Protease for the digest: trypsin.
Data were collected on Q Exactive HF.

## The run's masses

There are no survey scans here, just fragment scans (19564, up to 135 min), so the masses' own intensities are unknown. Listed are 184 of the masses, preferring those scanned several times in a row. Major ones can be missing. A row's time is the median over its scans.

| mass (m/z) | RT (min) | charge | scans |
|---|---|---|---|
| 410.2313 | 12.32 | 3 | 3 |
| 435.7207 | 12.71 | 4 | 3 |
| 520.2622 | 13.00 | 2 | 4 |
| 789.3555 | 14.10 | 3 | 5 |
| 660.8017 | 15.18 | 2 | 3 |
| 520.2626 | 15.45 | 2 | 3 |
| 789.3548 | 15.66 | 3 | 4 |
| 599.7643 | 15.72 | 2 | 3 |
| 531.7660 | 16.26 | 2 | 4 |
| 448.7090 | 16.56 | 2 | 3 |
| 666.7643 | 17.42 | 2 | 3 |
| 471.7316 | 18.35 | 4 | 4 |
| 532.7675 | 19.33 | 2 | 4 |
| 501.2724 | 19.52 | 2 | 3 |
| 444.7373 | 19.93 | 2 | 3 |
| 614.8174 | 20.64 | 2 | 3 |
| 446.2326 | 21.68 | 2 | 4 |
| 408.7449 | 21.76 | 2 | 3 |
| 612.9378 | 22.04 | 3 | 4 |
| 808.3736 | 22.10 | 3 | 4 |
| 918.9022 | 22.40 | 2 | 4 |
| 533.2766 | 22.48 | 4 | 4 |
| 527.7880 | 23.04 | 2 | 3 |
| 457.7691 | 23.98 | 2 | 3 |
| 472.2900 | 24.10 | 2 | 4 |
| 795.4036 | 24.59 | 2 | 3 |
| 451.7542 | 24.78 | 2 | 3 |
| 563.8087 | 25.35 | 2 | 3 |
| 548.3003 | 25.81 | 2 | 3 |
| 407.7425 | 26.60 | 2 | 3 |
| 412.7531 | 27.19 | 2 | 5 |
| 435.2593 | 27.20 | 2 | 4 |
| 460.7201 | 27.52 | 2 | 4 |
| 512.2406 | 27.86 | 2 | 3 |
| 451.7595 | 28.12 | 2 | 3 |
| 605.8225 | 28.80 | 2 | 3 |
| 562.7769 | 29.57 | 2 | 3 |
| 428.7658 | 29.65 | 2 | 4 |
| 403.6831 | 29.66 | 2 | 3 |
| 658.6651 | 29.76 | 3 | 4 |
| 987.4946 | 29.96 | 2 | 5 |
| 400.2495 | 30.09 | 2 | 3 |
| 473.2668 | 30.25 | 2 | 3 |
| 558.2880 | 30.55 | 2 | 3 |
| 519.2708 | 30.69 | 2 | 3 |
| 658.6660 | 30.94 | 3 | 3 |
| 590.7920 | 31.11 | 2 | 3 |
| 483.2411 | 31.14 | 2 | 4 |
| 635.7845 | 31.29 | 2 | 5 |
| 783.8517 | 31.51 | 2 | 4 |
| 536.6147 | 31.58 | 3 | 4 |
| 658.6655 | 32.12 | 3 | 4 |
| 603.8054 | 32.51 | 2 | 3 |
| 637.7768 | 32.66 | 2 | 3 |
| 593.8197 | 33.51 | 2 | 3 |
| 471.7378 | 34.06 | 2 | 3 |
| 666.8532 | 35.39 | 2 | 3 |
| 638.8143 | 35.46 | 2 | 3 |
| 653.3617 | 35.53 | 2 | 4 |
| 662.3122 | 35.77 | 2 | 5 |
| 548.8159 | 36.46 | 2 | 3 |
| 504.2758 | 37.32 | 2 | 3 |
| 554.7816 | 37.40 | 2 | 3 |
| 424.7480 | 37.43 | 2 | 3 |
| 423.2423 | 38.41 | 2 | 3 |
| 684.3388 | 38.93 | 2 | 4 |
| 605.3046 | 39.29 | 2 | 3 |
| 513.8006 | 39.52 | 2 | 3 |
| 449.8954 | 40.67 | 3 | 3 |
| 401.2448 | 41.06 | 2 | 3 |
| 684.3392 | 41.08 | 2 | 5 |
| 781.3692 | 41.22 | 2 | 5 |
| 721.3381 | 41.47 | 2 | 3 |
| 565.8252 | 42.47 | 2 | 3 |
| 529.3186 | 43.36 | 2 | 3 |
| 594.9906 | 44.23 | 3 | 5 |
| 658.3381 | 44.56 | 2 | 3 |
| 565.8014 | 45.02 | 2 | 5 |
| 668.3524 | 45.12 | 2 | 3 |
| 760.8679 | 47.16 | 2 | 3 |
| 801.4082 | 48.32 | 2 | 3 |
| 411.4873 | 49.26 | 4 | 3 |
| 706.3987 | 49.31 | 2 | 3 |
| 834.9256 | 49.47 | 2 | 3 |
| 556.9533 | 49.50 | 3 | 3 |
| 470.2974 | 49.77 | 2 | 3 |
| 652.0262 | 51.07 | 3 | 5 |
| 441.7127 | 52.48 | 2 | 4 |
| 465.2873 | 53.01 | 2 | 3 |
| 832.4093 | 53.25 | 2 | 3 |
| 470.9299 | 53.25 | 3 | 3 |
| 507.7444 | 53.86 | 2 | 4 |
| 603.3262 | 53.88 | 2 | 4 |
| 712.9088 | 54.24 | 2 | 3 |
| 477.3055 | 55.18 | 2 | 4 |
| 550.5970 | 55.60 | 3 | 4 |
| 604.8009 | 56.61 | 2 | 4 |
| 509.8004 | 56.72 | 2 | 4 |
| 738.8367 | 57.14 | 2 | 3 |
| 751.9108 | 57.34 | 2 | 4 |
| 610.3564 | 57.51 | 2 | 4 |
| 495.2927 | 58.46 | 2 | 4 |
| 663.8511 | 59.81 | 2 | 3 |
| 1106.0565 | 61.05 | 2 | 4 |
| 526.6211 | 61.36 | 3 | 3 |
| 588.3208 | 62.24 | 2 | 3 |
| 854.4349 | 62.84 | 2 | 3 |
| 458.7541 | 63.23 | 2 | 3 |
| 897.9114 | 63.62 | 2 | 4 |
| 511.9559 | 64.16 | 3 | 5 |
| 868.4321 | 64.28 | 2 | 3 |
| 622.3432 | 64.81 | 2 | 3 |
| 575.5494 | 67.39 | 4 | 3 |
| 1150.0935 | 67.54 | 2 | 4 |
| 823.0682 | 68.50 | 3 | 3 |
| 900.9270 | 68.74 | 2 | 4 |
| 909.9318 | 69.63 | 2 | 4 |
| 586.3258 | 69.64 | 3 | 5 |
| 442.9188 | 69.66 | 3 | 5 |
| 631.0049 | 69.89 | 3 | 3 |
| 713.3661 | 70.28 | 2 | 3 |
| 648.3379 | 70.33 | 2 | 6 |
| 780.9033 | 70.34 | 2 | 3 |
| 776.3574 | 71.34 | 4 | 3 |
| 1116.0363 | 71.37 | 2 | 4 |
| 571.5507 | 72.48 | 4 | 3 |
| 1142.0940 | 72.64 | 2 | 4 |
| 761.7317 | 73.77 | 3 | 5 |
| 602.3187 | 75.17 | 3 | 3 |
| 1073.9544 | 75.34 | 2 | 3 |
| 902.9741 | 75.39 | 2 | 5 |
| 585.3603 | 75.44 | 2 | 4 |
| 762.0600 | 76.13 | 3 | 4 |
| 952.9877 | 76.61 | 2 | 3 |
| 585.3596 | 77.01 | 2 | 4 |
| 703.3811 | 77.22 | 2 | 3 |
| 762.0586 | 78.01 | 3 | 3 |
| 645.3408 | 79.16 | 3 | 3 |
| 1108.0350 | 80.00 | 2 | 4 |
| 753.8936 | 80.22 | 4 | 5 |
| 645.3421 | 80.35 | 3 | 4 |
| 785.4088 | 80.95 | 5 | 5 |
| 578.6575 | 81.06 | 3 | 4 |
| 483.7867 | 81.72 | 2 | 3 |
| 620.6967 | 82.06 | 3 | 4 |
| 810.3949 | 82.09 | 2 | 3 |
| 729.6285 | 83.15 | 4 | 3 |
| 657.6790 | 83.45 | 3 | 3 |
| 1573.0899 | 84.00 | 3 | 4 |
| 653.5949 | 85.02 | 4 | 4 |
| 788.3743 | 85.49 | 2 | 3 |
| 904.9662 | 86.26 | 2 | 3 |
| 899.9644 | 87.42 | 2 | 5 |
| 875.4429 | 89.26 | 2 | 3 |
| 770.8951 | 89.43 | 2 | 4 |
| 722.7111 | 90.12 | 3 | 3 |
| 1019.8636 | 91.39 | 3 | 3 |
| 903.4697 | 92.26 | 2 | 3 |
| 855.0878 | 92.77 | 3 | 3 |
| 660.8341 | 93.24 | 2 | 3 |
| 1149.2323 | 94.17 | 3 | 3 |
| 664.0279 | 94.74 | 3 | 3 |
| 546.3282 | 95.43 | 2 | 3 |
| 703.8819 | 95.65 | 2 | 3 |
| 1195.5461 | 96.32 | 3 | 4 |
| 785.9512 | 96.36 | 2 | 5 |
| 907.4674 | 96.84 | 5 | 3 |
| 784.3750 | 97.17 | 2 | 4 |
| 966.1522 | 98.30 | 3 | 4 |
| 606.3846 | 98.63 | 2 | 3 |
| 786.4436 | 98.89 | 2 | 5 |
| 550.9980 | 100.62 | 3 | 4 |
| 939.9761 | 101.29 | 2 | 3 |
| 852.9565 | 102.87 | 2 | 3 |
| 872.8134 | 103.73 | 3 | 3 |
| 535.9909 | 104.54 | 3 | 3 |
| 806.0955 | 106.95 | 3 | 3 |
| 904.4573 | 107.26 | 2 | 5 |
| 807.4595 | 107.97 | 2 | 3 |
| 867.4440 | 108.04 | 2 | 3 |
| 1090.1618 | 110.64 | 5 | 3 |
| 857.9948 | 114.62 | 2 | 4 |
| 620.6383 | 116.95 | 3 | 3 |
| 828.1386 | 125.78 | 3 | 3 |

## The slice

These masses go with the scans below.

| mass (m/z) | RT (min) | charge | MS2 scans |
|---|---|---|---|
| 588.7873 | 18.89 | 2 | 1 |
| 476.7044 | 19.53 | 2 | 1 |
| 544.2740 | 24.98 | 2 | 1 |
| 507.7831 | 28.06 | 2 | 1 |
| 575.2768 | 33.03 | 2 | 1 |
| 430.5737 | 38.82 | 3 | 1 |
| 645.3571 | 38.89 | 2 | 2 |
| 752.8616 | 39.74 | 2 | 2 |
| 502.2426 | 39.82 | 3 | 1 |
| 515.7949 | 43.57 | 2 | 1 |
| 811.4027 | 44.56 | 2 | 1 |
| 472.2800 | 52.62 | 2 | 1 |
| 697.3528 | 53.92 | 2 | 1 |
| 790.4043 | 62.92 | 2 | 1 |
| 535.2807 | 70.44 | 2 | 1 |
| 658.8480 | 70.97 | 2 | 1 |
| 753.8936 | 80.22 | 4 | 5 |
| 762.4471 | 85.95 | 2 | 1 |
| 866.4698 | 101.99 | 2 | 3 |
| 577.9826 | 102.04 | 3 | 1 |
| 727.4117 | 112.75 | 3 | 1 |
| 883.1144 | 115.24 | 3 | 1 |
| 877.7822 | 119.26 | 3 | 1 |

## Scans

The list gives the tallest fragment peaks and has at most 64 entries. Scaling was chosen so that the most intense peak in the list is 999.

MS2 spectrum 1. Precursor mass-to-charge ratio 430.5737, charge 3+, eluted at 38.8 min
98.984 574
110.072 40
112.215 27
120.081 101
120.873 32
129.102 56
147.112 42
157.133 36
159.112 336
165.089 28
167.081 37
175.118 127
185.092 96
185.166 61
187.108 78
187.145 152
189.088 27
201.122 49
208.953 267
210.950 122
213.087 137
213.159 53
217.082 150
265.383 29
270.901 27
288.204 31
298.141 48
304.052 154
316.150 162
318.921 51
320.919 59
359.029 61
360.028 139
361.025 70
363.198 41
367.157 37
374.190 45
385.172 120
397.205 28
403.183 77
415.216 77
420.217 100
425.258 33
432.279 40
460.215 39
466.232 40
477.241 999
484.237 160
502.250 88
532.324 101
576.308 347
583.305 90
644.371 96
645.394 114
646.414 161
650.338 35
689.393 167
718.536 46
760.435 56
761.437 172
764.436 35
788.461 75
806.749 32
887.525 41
Possible peptides:
#1 SVSEVVLVGGSTR (0.98)
Annotation: 175.118 y1 +R; 363.198 y3 +ST; 420.217 y4 +G; 477.241 y5 +G; 576.308 y6 +V; 689.393 y7 +L; 788.461 y8 +V; 887.525 y9 +V; 187.108 b2 +SV; 403.183 b4 +SE; 502.250 b5 +V; 460.215 y5-NH3; 385.172 b4-H2O; 484.237 b5-H2O; 583.305 b6-H2O; 159.112 a2; 185.166 int VL-CO; 189.088 int ST; 213.159 int VL; 217.082 int SE; 298.141 int VSE-H2O; 316.150 int VSE; 415.216 int VSEV

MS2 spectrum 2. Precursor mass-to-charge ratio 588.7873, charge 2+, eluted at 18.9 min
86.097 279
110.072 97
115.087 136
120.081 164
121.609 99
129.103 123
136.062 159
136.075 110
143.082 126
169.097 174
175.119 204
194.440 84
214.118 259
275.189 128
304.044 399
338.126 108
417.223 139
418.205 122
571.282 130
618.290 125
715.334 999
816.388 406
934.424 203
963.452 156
Possible peptides:
#1 AAAFTPAEGGER (0.99)
Annotation: 175.119 y1 +R; 418.205 y4 +GGE; 618.290 y6 +AE; 715.334 y7 +P; 963.452 y9 +FT; 143.082 b2 +AA; 214.118 b3 +A; 816.388 b9; 115.087 a2; 169.097 int PA; 120.081 imm F

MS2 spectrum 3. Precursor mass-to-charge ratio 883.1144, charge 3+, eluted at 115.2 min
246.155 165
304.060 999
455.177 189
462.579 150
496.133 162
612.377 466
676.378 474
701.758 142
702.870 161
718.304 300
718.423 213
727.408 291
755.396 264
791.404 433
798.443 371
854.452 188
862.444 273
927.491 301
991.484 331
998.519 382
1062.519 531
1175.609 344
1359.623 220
Possible peptides:
#1 IENVEGLVNFDEILAEADGIM[+15.9949]IAR (0.90)
Annotation: 246.155 y2 +AR; 676.378 y6; 791.404 y7 +D; 862.444 y8 +A; 991.484 y9 +E; 1062.519 y10 +A; 1175.609 y11 +L; 755.396 b7; 854.452 b8 +V; 1359.623 b12; 612.377 y6-CH4SO; 727.408 y7-CH4SO; 798.443 y8-CH4SO; 927.491 y9-CH4SO; 998.519 y10-CH4SO

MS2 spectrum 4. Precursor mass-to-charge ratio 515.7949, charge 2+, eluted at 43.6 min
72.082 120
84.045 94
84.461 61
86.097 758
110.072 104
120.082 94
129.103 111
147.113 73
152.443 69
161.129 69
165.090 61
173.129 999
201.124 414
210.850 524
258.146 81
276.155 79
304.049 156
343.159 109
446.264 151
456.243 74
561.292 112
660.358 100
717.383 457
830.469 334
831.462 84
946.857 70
Possible peptides:
#1 SLLGVDAVEK (0.99)
Annotation: 147.113 y1 +K; 276.155 y2 +E; 446.264 y4 +AV; 561.292 y5 +D; 660.358 y6 +V; 717.383 y7 +G; 830.469 y8 +L; 201.124 b2 +SL; 129.103 y1-H2O; 258.146 y2-H2O; 173.129 a2; 72.082 imm V; 84.045 imm E-H2O; 86.097 imm L/I

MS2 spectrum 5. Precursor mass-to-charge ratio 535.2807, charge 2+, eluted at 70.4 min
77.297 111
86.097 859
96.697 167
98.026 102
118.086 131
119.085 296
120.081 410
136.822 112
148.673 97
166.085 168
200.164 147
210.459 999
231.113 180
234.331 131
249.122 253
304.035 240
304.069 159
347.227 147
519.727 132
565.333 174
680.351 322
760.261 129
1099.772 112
Possible peptides:
#1 EFLDAFTVK (0.90)
Annotation: 347.227 y3 +TVK; 565.333 y5 +AF; 680.351 y6 +D; 249.122 a2; 86.097 imm L/I; 120.081 imm F

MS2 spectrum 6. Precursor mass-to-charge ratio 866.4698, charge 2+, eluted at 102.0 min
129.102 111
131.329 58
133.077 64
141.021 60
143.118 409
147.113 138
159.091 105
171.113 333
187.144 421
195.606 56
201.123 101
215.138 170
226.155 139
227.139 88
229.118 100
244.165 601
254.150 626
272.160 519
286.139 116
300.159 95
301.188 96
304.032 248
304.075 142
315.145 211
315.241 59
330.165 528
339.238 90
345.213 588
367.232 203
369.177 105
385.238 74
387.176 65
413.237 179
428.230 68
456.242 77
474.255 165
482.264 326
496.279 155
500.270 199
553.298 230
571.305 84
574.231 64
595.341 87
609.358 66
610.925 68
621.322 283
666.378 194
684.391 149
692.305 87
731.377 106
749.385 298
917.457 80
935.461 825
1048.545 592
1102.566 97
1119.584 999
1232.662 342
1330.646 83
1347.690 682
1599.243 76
Possible peptides:
#1 GITIDIALWQFETPK (0.99)
Annotation: 147.113 y1 +K; 244.165 y2 +P; 345.213 y3 +T; 474.255 y4 +E; 621.322 y5 +F; 749.385 y6 +Q; 935.461 y7 +W; 1048.545 y8 +L; 1119.584 y9 +A; 1232.662 y10 +I; 1347.690 y11 +D; 171.113 b2 +GI; 272.160 b3 +T; 500.270 b5 +ID; 684.391 b7 +IA; 129.102 y1-H2O; 226.155 y2-H2O; 227.139 y2-NH3; 456.242 y4-H2O; 731.377 y6-H2O; 917.457 y7-H2O; 1102.566 y9-NH3; 254.150 b3-H2O; 367.232 b4-H2O; 482.264 b5-H2O; 595.341 b6-H2O; 666.378 b7-H2O; 143.118 a2; 187.144 int IT-CO; 201.123 int ID-CO; 215.138 int IT; 229.118 int ID; 315.145 int WQ; 330.165 int TID; 413.237 int IDIA; 428.230 int LWQ; 159.091 imm W

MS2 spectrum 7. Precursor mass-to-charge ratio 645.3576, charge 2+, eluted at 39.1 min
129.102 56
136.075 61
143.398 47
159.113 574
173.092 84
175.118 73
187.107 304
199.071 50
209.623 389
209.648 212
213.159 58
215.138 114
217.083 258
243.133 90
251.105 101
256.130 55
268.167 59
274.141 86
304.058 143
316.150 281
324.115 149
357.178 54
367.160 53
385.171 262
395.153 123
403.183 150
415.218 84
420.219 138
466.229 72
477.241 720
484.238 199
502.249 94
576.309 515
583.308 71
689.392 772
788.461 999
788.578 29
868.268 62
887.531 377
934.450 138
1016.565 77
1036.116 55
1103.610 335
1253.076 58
Same neutral mass as scan 1, at another charge and at about the same time. Recurring here: that scan's b5, y1, y4, y5, y6, y7, y8 and y9.
Possible peptides:
#1 SVSEVVLVGGSTR (0.99)
Annotation: 175.118 y1 +R; 420.219 y4 +GST; 477.241 y5 +G; 576.309 y6 +V; 689.392 y7 +L; 788.461 y8 +V; 887.531 y9 +V; 1016.565 y10 +E; 1103.610 y11 +S; 187.107 b2 +SV; 274.141 b3 +S; 403.183 b4 +E; 502.249 b5 +V; 256.130 b3-H2O; 385.171 b4-H2O; 484.238 b5-H2O; 583.308 b6-H2O; 159.113 a2; 199.071 int SE-H2O; 213.159 int VL; 217.083 int SE; 316.150 int VSE; 415.218 int VSEV

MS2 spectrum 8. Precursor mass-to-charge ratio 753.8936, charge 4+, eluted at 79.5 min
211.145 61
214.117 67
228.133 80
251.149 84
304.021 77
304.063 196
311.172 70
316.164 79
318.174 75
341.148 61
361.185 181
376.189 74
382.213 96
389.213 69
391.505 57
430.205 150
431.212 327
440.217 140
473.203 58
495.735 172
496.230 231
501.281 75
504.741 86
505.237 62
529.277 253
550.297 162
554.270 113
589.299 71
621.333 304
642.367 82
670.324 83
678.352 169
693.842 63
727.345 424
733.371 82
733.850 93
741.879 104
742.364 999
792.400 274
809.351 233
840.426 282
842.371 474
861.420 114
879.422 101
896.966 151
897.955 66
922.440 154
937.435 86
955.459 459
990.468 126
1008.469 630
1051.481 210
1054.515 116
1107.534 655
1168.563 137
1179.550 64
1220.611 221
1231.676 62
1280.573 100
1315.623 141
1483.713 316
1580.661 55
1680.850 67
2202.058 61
Possible peptides: no reliable match

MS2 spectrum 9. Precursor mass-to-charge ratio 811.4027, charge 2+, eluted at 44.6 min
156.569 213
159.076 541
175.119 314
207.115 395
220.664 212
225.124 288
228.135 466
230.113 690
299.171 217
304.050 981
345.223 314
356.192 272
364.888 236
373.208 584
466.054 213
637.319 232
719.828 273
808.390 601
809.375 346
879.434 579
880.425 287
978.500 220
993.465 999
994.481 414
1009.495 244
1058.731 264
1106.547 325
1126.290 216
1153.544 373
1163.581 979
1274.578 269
Possible peptides:
#1 SAATQGLNAFNSDAVR (0.99)
Annotation: 175.119 y1 +R; 345.223 y3 +AV; 808.390 y7; 879.434 y8 +A; 993.465 y9 +N; 1106.547 y10 +L; 1163.581 y11 +G; 159.076 b2 +SA; 230.113 b3 +A; 637.319 y12-H2O^2; 228.135 int LN; 299.171 int QGL; 356.192 int GLNA

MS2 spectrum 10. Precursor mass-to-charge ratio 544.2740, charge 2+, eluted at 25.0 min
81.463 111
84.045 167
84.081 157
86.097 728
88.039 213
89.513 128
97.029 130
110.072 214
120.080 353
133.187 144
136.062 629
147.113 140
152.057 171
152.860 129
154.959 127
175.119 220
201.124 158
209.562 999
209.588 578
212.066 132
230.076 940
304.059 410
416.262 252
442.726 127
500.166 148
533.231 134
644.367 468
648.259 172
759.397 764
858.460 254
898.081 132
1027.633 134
Possible peptides:
#1 DNVDVEIQR (0.99)
Annotation: 175.119 y1 +R; 416.262 y3 +IQ; 644.367 y5 +VE; 759.397 y6 +D; 858.460 y7 +V; 230.076 b2 +DN; 212.066 b2-H2O; 88.039 a1; 84.045 imm E-H2O; 86.097 imm L/I

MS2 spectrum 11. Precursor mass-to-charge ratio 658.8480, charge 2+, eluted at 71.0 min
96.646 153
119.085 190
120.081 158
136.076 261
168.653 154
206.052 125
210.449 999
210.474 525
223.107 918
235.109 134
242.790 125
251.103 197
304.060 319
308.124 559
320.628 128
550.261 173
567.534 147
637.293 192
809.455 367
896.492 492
Possible peptides:
#1 SYGLSPYAFAIK (0.90)
Annotation: 809.455 y7; 896.492 y8 +S; 251.103 b2 +SY; 308.124 b3 +G; 223.107 a2; 235.109 int YA; 120.081 imm F; 136.076 imm Y

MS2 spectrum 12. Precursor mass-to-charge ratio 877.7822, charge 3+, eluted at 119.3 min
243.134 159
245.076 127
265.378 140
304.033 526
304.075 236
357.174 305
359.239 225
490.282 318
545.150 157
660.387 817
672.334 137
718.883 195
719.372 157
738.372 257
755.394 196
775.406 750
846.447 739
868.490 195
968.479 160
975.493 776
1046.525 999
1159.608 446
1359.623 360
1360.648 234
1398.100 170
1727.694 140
Relative to scan 3, this peptide measures about 16.00 Da lighter. The peaks in common include scan 3's b7 and b12. Moved by the same mass: that scan's y6 to 660.387, y7 to 775.406, y8 to 846.447, y9 to 975.493, y10 to 1046.525.
Possible peptides:
#1 IENVEGLVNFDEILAEADGIMIAR (0.99)
Annotation: 359.239 y3 +IAR; 490.282 y4 +M; 660.387 y6 +GI; 775.406 y7 +D; 846.447 y8 +A; 975.493 y9 +E; 1046.525 y10 +A; 1159.608 y11 +L; 243.134 b2 +IE; 357.174 b3 +N; 755.394 b7; 1359.623 b12; 738.372 b7-NH3; 245.076 int DE

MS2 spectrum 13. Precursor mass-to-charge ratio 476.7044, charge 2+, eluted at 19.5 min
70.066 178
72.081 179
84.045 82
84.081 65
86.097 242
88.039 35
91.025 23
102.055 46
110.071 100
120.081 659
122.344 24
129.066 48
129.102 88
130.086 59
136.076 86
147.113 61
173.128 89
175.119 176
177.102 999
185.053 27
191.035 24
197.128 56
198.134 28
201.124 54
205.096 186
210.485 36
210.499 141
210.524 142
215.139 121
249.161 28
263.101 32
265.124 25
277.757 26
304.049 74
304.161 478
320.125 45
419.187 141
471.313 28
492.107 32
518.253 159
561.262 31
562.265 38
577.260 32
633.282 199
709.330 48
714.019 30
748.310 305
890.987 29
Possible peptides:
#1 GFDDVDER (0.99)
Annotation: 175.119 y1 +R; 304.161 y2 +E; 419.187 y3 +D; 518.253 y4 +V; 633.282 y5 +D; 748.310 y6 +D; 205.096 b2 +GF; 320.125 b3 +D; 177.102 a2; 263.101 int FD; 72.081 imm V; 84.045 imm E-H2O; 88.039 imm D; 102.055 imm E; 120.081 imm F

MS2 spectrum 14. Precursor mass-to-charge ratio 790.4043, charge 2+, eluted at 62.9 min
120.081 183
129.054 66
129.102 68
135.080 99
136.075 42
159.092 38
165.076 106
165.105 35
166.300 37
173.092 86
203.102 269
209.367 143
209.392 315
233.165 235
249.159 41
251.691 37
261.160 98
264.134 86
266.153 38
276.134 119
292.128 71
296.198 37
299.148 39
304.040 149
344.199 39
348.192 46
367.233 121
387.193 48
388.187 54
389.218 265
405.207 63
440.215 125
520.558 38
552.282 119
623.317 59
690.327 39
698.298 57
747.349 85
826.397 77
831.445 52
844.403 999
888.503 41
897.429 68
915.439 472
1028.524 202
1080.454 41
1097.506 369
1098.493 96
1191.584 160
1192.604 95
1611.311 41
Possible peptides:
#1 LFQYIAPGGLDEEK (0.99)
Annotation: 690.327 y6; 747.349 y7 +G; 844.403 y8 +P; 915.439 y9 +A; 1028.524 y10 +I; 1191.584 y11 +Y; 261.160 b2 +LF; 389.218 b3 +Q; 552.282 b4 +Y; 129.102 y1-H2O; 826.397 y8-H2O; 897.429 y9-H2O; 233.165 a2; 264.134 int QY-CO; 276.134 int FQ; 292.128 int QY; 348.192 int YIA; 440.215 int PGGLD; 120.081 imm F; 136.075 imm Y

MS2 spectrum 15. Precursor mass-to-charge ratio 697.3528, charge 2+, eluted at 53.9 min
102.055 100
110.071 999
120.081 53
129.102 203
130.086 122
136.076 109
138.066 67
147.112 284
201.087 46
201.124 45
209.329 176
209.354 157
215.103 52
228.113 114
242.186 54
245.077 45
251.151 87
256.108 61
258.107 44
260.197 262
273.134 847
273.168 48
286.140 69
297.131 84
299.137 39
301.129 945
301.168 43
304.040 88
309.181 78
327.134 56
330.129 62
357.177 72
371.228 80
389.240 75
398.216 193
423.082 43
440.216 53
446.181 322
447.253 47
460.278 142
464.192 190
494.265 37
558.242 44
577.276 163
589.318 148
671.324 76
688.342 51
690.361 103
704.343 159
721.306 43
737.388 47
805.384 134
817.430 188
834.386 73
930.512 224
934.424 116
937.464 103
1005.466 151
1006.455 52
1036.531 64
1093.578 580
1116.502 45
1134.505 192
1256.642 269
Possible peptides:
#1 HYYLLDEAELK (0.99)
Annotation: 147.112 y1 +K; 260.197 y2 +L; 389.240 y3 +E; 460.278 y4 +A; 589.318 y5 +E; 704.343 y6 +D; 817.430 y7 +L; 930.512 y8 +L; 1093.578 y9 +Y; 1256.642 y10 +Y; 301.129 b2 +HY; 464.192 b3 +Y; 577.276 b4 +L; 690.361 b5 +L; 805.384 b6 +D; 934.424 b7 +E; 1005.466 b8 +A; 1134.505 b9 +E; 129.102 y1-H2O; 130.086 y1-NH3; 242.186 y2-H2O; 371.228 y3-H2O; 446.181 b3-H2O; 1116.502 b9-H2O; 273.134 a2; 688.342 precursor-H2O^2; 201.087 int EA; 245.077 int DE; 299.137 int YY-CO; 327.134 int YY; 330.129 int EAE; 440.216 int YYL; 102.055 imm E; 110.071 imm H; 136.076 imm Y

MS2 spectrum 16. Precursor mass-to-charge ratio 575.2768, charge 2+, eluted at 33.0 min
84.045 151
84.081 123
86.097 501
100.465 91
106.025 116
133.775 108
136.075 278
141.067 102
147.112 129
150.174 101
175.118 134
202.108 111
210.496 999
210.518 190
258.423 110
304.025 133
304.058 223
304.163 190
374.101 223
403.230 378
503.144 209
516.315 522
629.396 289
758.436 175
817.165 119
Possible peptides:
#1 EDM[+15.9949]ELLVER (0.99)
Annotation: 175.118 y1 +R; 304.163 y2 +E; 403.230 y3 +V; 516.315 y4 +L; 629.396 y5 +L; 758.436 y6 +E; 374.101 b3-H2O; 503.144 b4-H2O; 84.045 imm E-H2O; 86.097 imm L/I

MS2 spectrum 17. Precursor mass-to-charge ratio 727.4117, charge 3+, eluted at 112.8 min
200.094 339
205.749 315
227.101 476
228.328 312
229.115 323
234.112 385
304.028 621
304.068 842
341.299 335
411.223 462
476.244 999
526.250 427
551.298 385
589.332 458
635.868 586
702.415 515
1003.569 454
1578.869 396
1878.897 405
Possible peptides:
#1 IDPEAIASLPGLTSLILTNNK (0.90)
Annotation: 476.244 y4; 589.332 y5 +L; 702.415 y6 +I; 1003.569 y9 +TSL; 635.868 y12^2 +PGL; 229.115 b2 +ID; 526.250 b5 +PEA; 227.101 int PE; 411.223 int PEAI

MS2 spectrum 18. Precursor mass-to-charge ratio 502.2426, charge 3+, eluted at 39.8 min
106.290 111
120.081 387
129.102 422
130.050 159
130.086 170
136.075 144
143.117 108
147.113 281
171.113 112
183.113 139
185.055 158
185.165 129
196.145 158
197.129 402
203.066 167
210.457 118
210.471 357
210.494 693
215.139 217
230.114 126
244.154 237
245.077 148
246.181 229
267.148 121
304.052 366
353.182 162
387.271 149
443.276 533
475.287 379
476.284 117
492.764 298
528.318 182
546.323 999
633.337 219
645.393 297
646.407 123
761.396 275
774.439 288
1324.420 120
Possible peptides:
#1 DSEGNLDEVATQVK (0.99)
Annotation: 147.113 y1 +K; 246.181 y2 +V; 475.287 y4 +TQ; 546.323 y5 +A; 645.393 y6 +V; 774.439 y7 +E; 203.066 b2 +DS; 129.102 y1-H2O; 130.086 y1-NH3; 528.318 y5-H2O; 185.055 b2-H2O

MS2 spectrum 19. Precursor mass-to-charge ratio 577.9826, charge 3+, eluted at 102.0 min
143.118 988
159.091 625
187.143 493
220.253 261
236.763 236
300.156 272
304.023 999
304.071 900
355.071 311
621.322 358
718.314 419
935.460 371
Possible peptides:
#1 GITIDIALWQFETPK (0.60)
#2 something else (0.40)
Annotation: 621.322 y5; 935.460 y7 +WQ; 143.118 a2; 300.156 int DIA; 159.091 imm W

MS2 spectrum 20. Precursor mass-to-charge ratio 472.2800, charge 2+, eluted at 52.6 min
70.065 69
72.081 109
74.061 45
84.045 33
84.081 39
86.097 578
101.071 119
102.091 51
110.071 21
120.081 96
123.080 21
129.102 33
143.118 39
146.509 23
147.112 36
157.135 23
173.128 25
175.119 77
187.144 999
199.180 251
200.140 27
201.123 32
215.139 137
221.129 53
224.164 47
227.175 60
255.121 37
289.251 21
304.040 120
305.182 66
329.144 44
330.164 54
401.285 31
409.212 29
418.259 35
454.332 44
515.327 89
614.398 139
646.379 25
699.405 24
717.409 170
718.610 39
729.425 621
Possible peptides:
#1 TIDVNLLR (0.98)
Annotation: 175.119 y1 +R; 401.285 y3 +LL; 515.327 y4 +N; 614.398 y5 +V; 729.425 y6 +D; 215.139 b2 +TI; 330.164 b3 +D; 74.061 a1; 187.144 a2; 199.180 int LL-CO; 227.175 int LL; 329.144 int DVN; 72.081 imm V; 86.097 imm L/I

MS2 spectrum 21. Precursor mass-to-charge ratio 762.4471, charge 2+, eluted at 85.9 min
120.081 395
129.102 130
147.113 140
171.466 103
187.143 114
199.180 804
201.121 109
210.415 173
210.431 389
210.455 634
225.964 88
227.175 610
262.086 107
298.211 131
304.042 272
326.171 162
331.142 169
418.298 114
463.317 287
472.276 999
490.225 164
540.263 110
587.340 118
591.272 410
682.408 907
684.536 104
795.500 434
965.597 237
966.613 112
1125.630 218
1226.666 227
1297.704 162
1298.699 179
Possible peptides:
#1 LLATC[+57.0215]GILPLPLDK (0.99)
Annotation: 147.113 y1 +K; 472.276 y4 +PLD; 682.408 y6 +PL; 795.500 y7 +L; 965.597 y9 +GI; 1125.630 y10 +C[+57.0215]; 1226.666 y11 +T; 1297.704 y12 +A; 227.175 b2 +LL; 298.211 b3 +A; 129.102 y1-H2O; 199.180 a2; 262.086 int TC[+57.0215]; 326.171 int PLD; 331.142 int C[+57.0215]GI; 1298.699 y12 M+1

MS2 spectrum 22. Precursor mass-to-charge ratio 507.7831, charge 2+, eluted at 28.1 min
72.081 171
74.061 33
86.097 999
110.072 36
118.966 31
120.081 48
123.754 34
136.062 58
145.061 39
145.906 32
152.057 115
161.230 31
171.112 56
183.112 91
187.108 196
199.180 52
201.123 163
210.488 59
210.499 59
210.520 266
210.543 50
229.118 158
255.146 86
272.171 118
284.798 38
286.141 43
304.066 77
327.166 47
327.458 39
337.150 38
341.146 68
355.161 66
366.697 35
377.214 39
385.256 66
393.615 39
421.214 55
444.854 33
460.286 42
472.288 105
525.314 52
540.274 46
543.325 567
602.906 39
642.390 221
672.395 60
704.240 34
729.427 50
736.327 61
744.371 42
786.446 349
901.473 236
Possible peptides:
#1 IDGSVGTLPR (0.99)
Annotation: 272.171 y2 +PR; 385.256 y3 +L; 543.325 y5 +GT; 642.390 y6 +V; 729.427 y7 +S; 786.446 y8 +G; 901.473 y9 +D; 229.118 b2 +ID; 286.141 b3 +G; 255.146 y2-NH3; 525.314 y5-H2O; 355.161 b4-H2O; 201.123 a2; 145.061 int GS; 187.108 int SV; 72.081 imm V; 74.061 imm T; 86.097 imm L/I

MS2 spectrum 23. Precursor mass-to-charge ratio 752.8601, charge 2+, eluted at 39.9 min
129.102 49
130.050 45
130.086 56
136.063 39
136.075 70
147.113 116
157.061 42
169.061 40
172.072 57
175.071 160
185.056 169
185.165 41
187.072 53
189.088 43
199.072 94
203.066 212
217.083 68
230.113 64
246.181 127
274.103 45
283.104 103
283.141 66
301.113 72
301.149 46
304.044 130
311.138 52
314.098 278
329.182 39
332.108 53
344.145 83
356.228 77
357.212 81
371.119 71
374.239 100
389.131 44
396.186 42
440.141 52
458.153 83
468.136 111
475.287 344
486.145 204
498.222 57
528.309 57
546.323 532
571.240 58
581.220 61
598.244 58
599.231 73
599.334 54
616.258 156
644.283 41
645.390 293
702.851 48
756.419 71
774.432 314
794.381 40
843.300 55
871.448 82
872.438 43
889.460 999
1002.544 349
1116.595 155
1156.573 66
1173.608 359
The same neutral mass as scan 18, in a different charge state and at about the same time. The peaks in common include that scan's b2, y1, y2, y4, y5, y6 and y7.
Possible peptides:
#1 DSEGNLDEVATQVK (0.99)
Annotation: 147.113 y1 +K; 246.181 y2 +V; 374.239 y3 +Q; 475.287 y4 +T; 546.323 y5 +A; 645.390 y6 +V; 774.432 y7 +E; 889.460 y8 +D; 1002.544 y9 +L; 1116.595 y10 +N; 1173.608 y11 +G; 203.066 b2 +DS; 332.108 b3 +E; 389.131 b4 +G; 616.258 b6 +NL; 129.102 y1-H2O; 130.086 y1-NH3; 356.228 y3-H2O; 357.212 y3-NH3; 528.309 y5-H2O; 756.419 y7-H2O; 871.448 y8-H2O; 872.438 y8-NH3; 1156.573 y11-NH3; 185.056 b2-H2O; 314.098 b3-H2O; 371.119 b4-H2O; 486.145 b5-NH3; 598.244 b6-H2O; 599.231 b6-NH3; 843.300 b8-NH3; 175.071 a2; 169.061 int EG-H2O; 172.072 int GN; 187.072 int EG; 189.088 int SE-CO; 199.072 int SE-H2O; 217.083 int SE; 230.113 int TQ; 274.103 int SEG; 283.104 int EGN-H2O; 283.141 int ATQ-H2O; 301.113 int EGN; 301.149 int ATQ; 329.182 int TQV; 344.145 int DEV

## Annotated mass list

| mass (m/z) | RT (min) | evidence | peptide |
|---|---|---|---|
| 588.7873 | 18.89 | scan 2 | AAAFTPAEGGER |
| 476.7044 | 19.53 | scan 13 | GFDDVDER |
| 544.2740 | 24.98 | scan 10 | DNVDVEIQR |
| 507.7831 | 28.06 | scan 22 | IDGSVGTLPR |
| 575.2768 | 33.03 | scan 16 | EDM[+15.9949]ELLVER |
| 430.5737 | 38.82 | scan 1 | SVSEVVLVGGSTR |
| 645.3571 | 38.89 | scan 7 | SVSEVVLVGGSTR |
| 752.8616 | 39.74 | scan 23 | DSEGNLDEVATQVK |
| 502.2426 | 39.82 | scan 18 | DSEGNLDEVATQVK |
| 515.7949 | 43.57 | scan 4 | SLLGVDAVEK |
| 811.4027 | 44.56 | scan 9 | SAATQGLNAFNSDAVR |
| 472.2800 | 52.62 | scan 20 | TIDVNLLR |
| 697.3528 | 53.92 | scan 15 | HYYLLDEAELK |
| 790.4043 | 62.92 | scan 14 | LFQYIAPGGLDEEK |
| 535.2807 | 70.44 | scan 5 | EFLDAFTVK |
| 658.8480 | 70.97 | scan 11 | SYGLSPYAFAIK |
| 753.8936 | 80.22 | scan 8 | unknown |
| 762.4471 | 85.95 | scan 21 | LLATC[+57.0215]GILPLPLDK |
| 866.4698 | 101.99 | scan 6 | GITIDIALWQFETPK |
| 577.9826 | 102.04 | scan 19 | GITIDIALWQFETPK (uncertain) |
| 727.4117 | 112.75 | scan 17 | IDPEAIASLPGLTSLILTNNK |
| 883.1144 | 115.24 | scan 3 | IENVEGLVNFDEILAEADGIM[+15.9949]IAR |
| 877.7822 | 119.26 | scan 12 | IENVEGLVNFDEILAEADGIMIAR |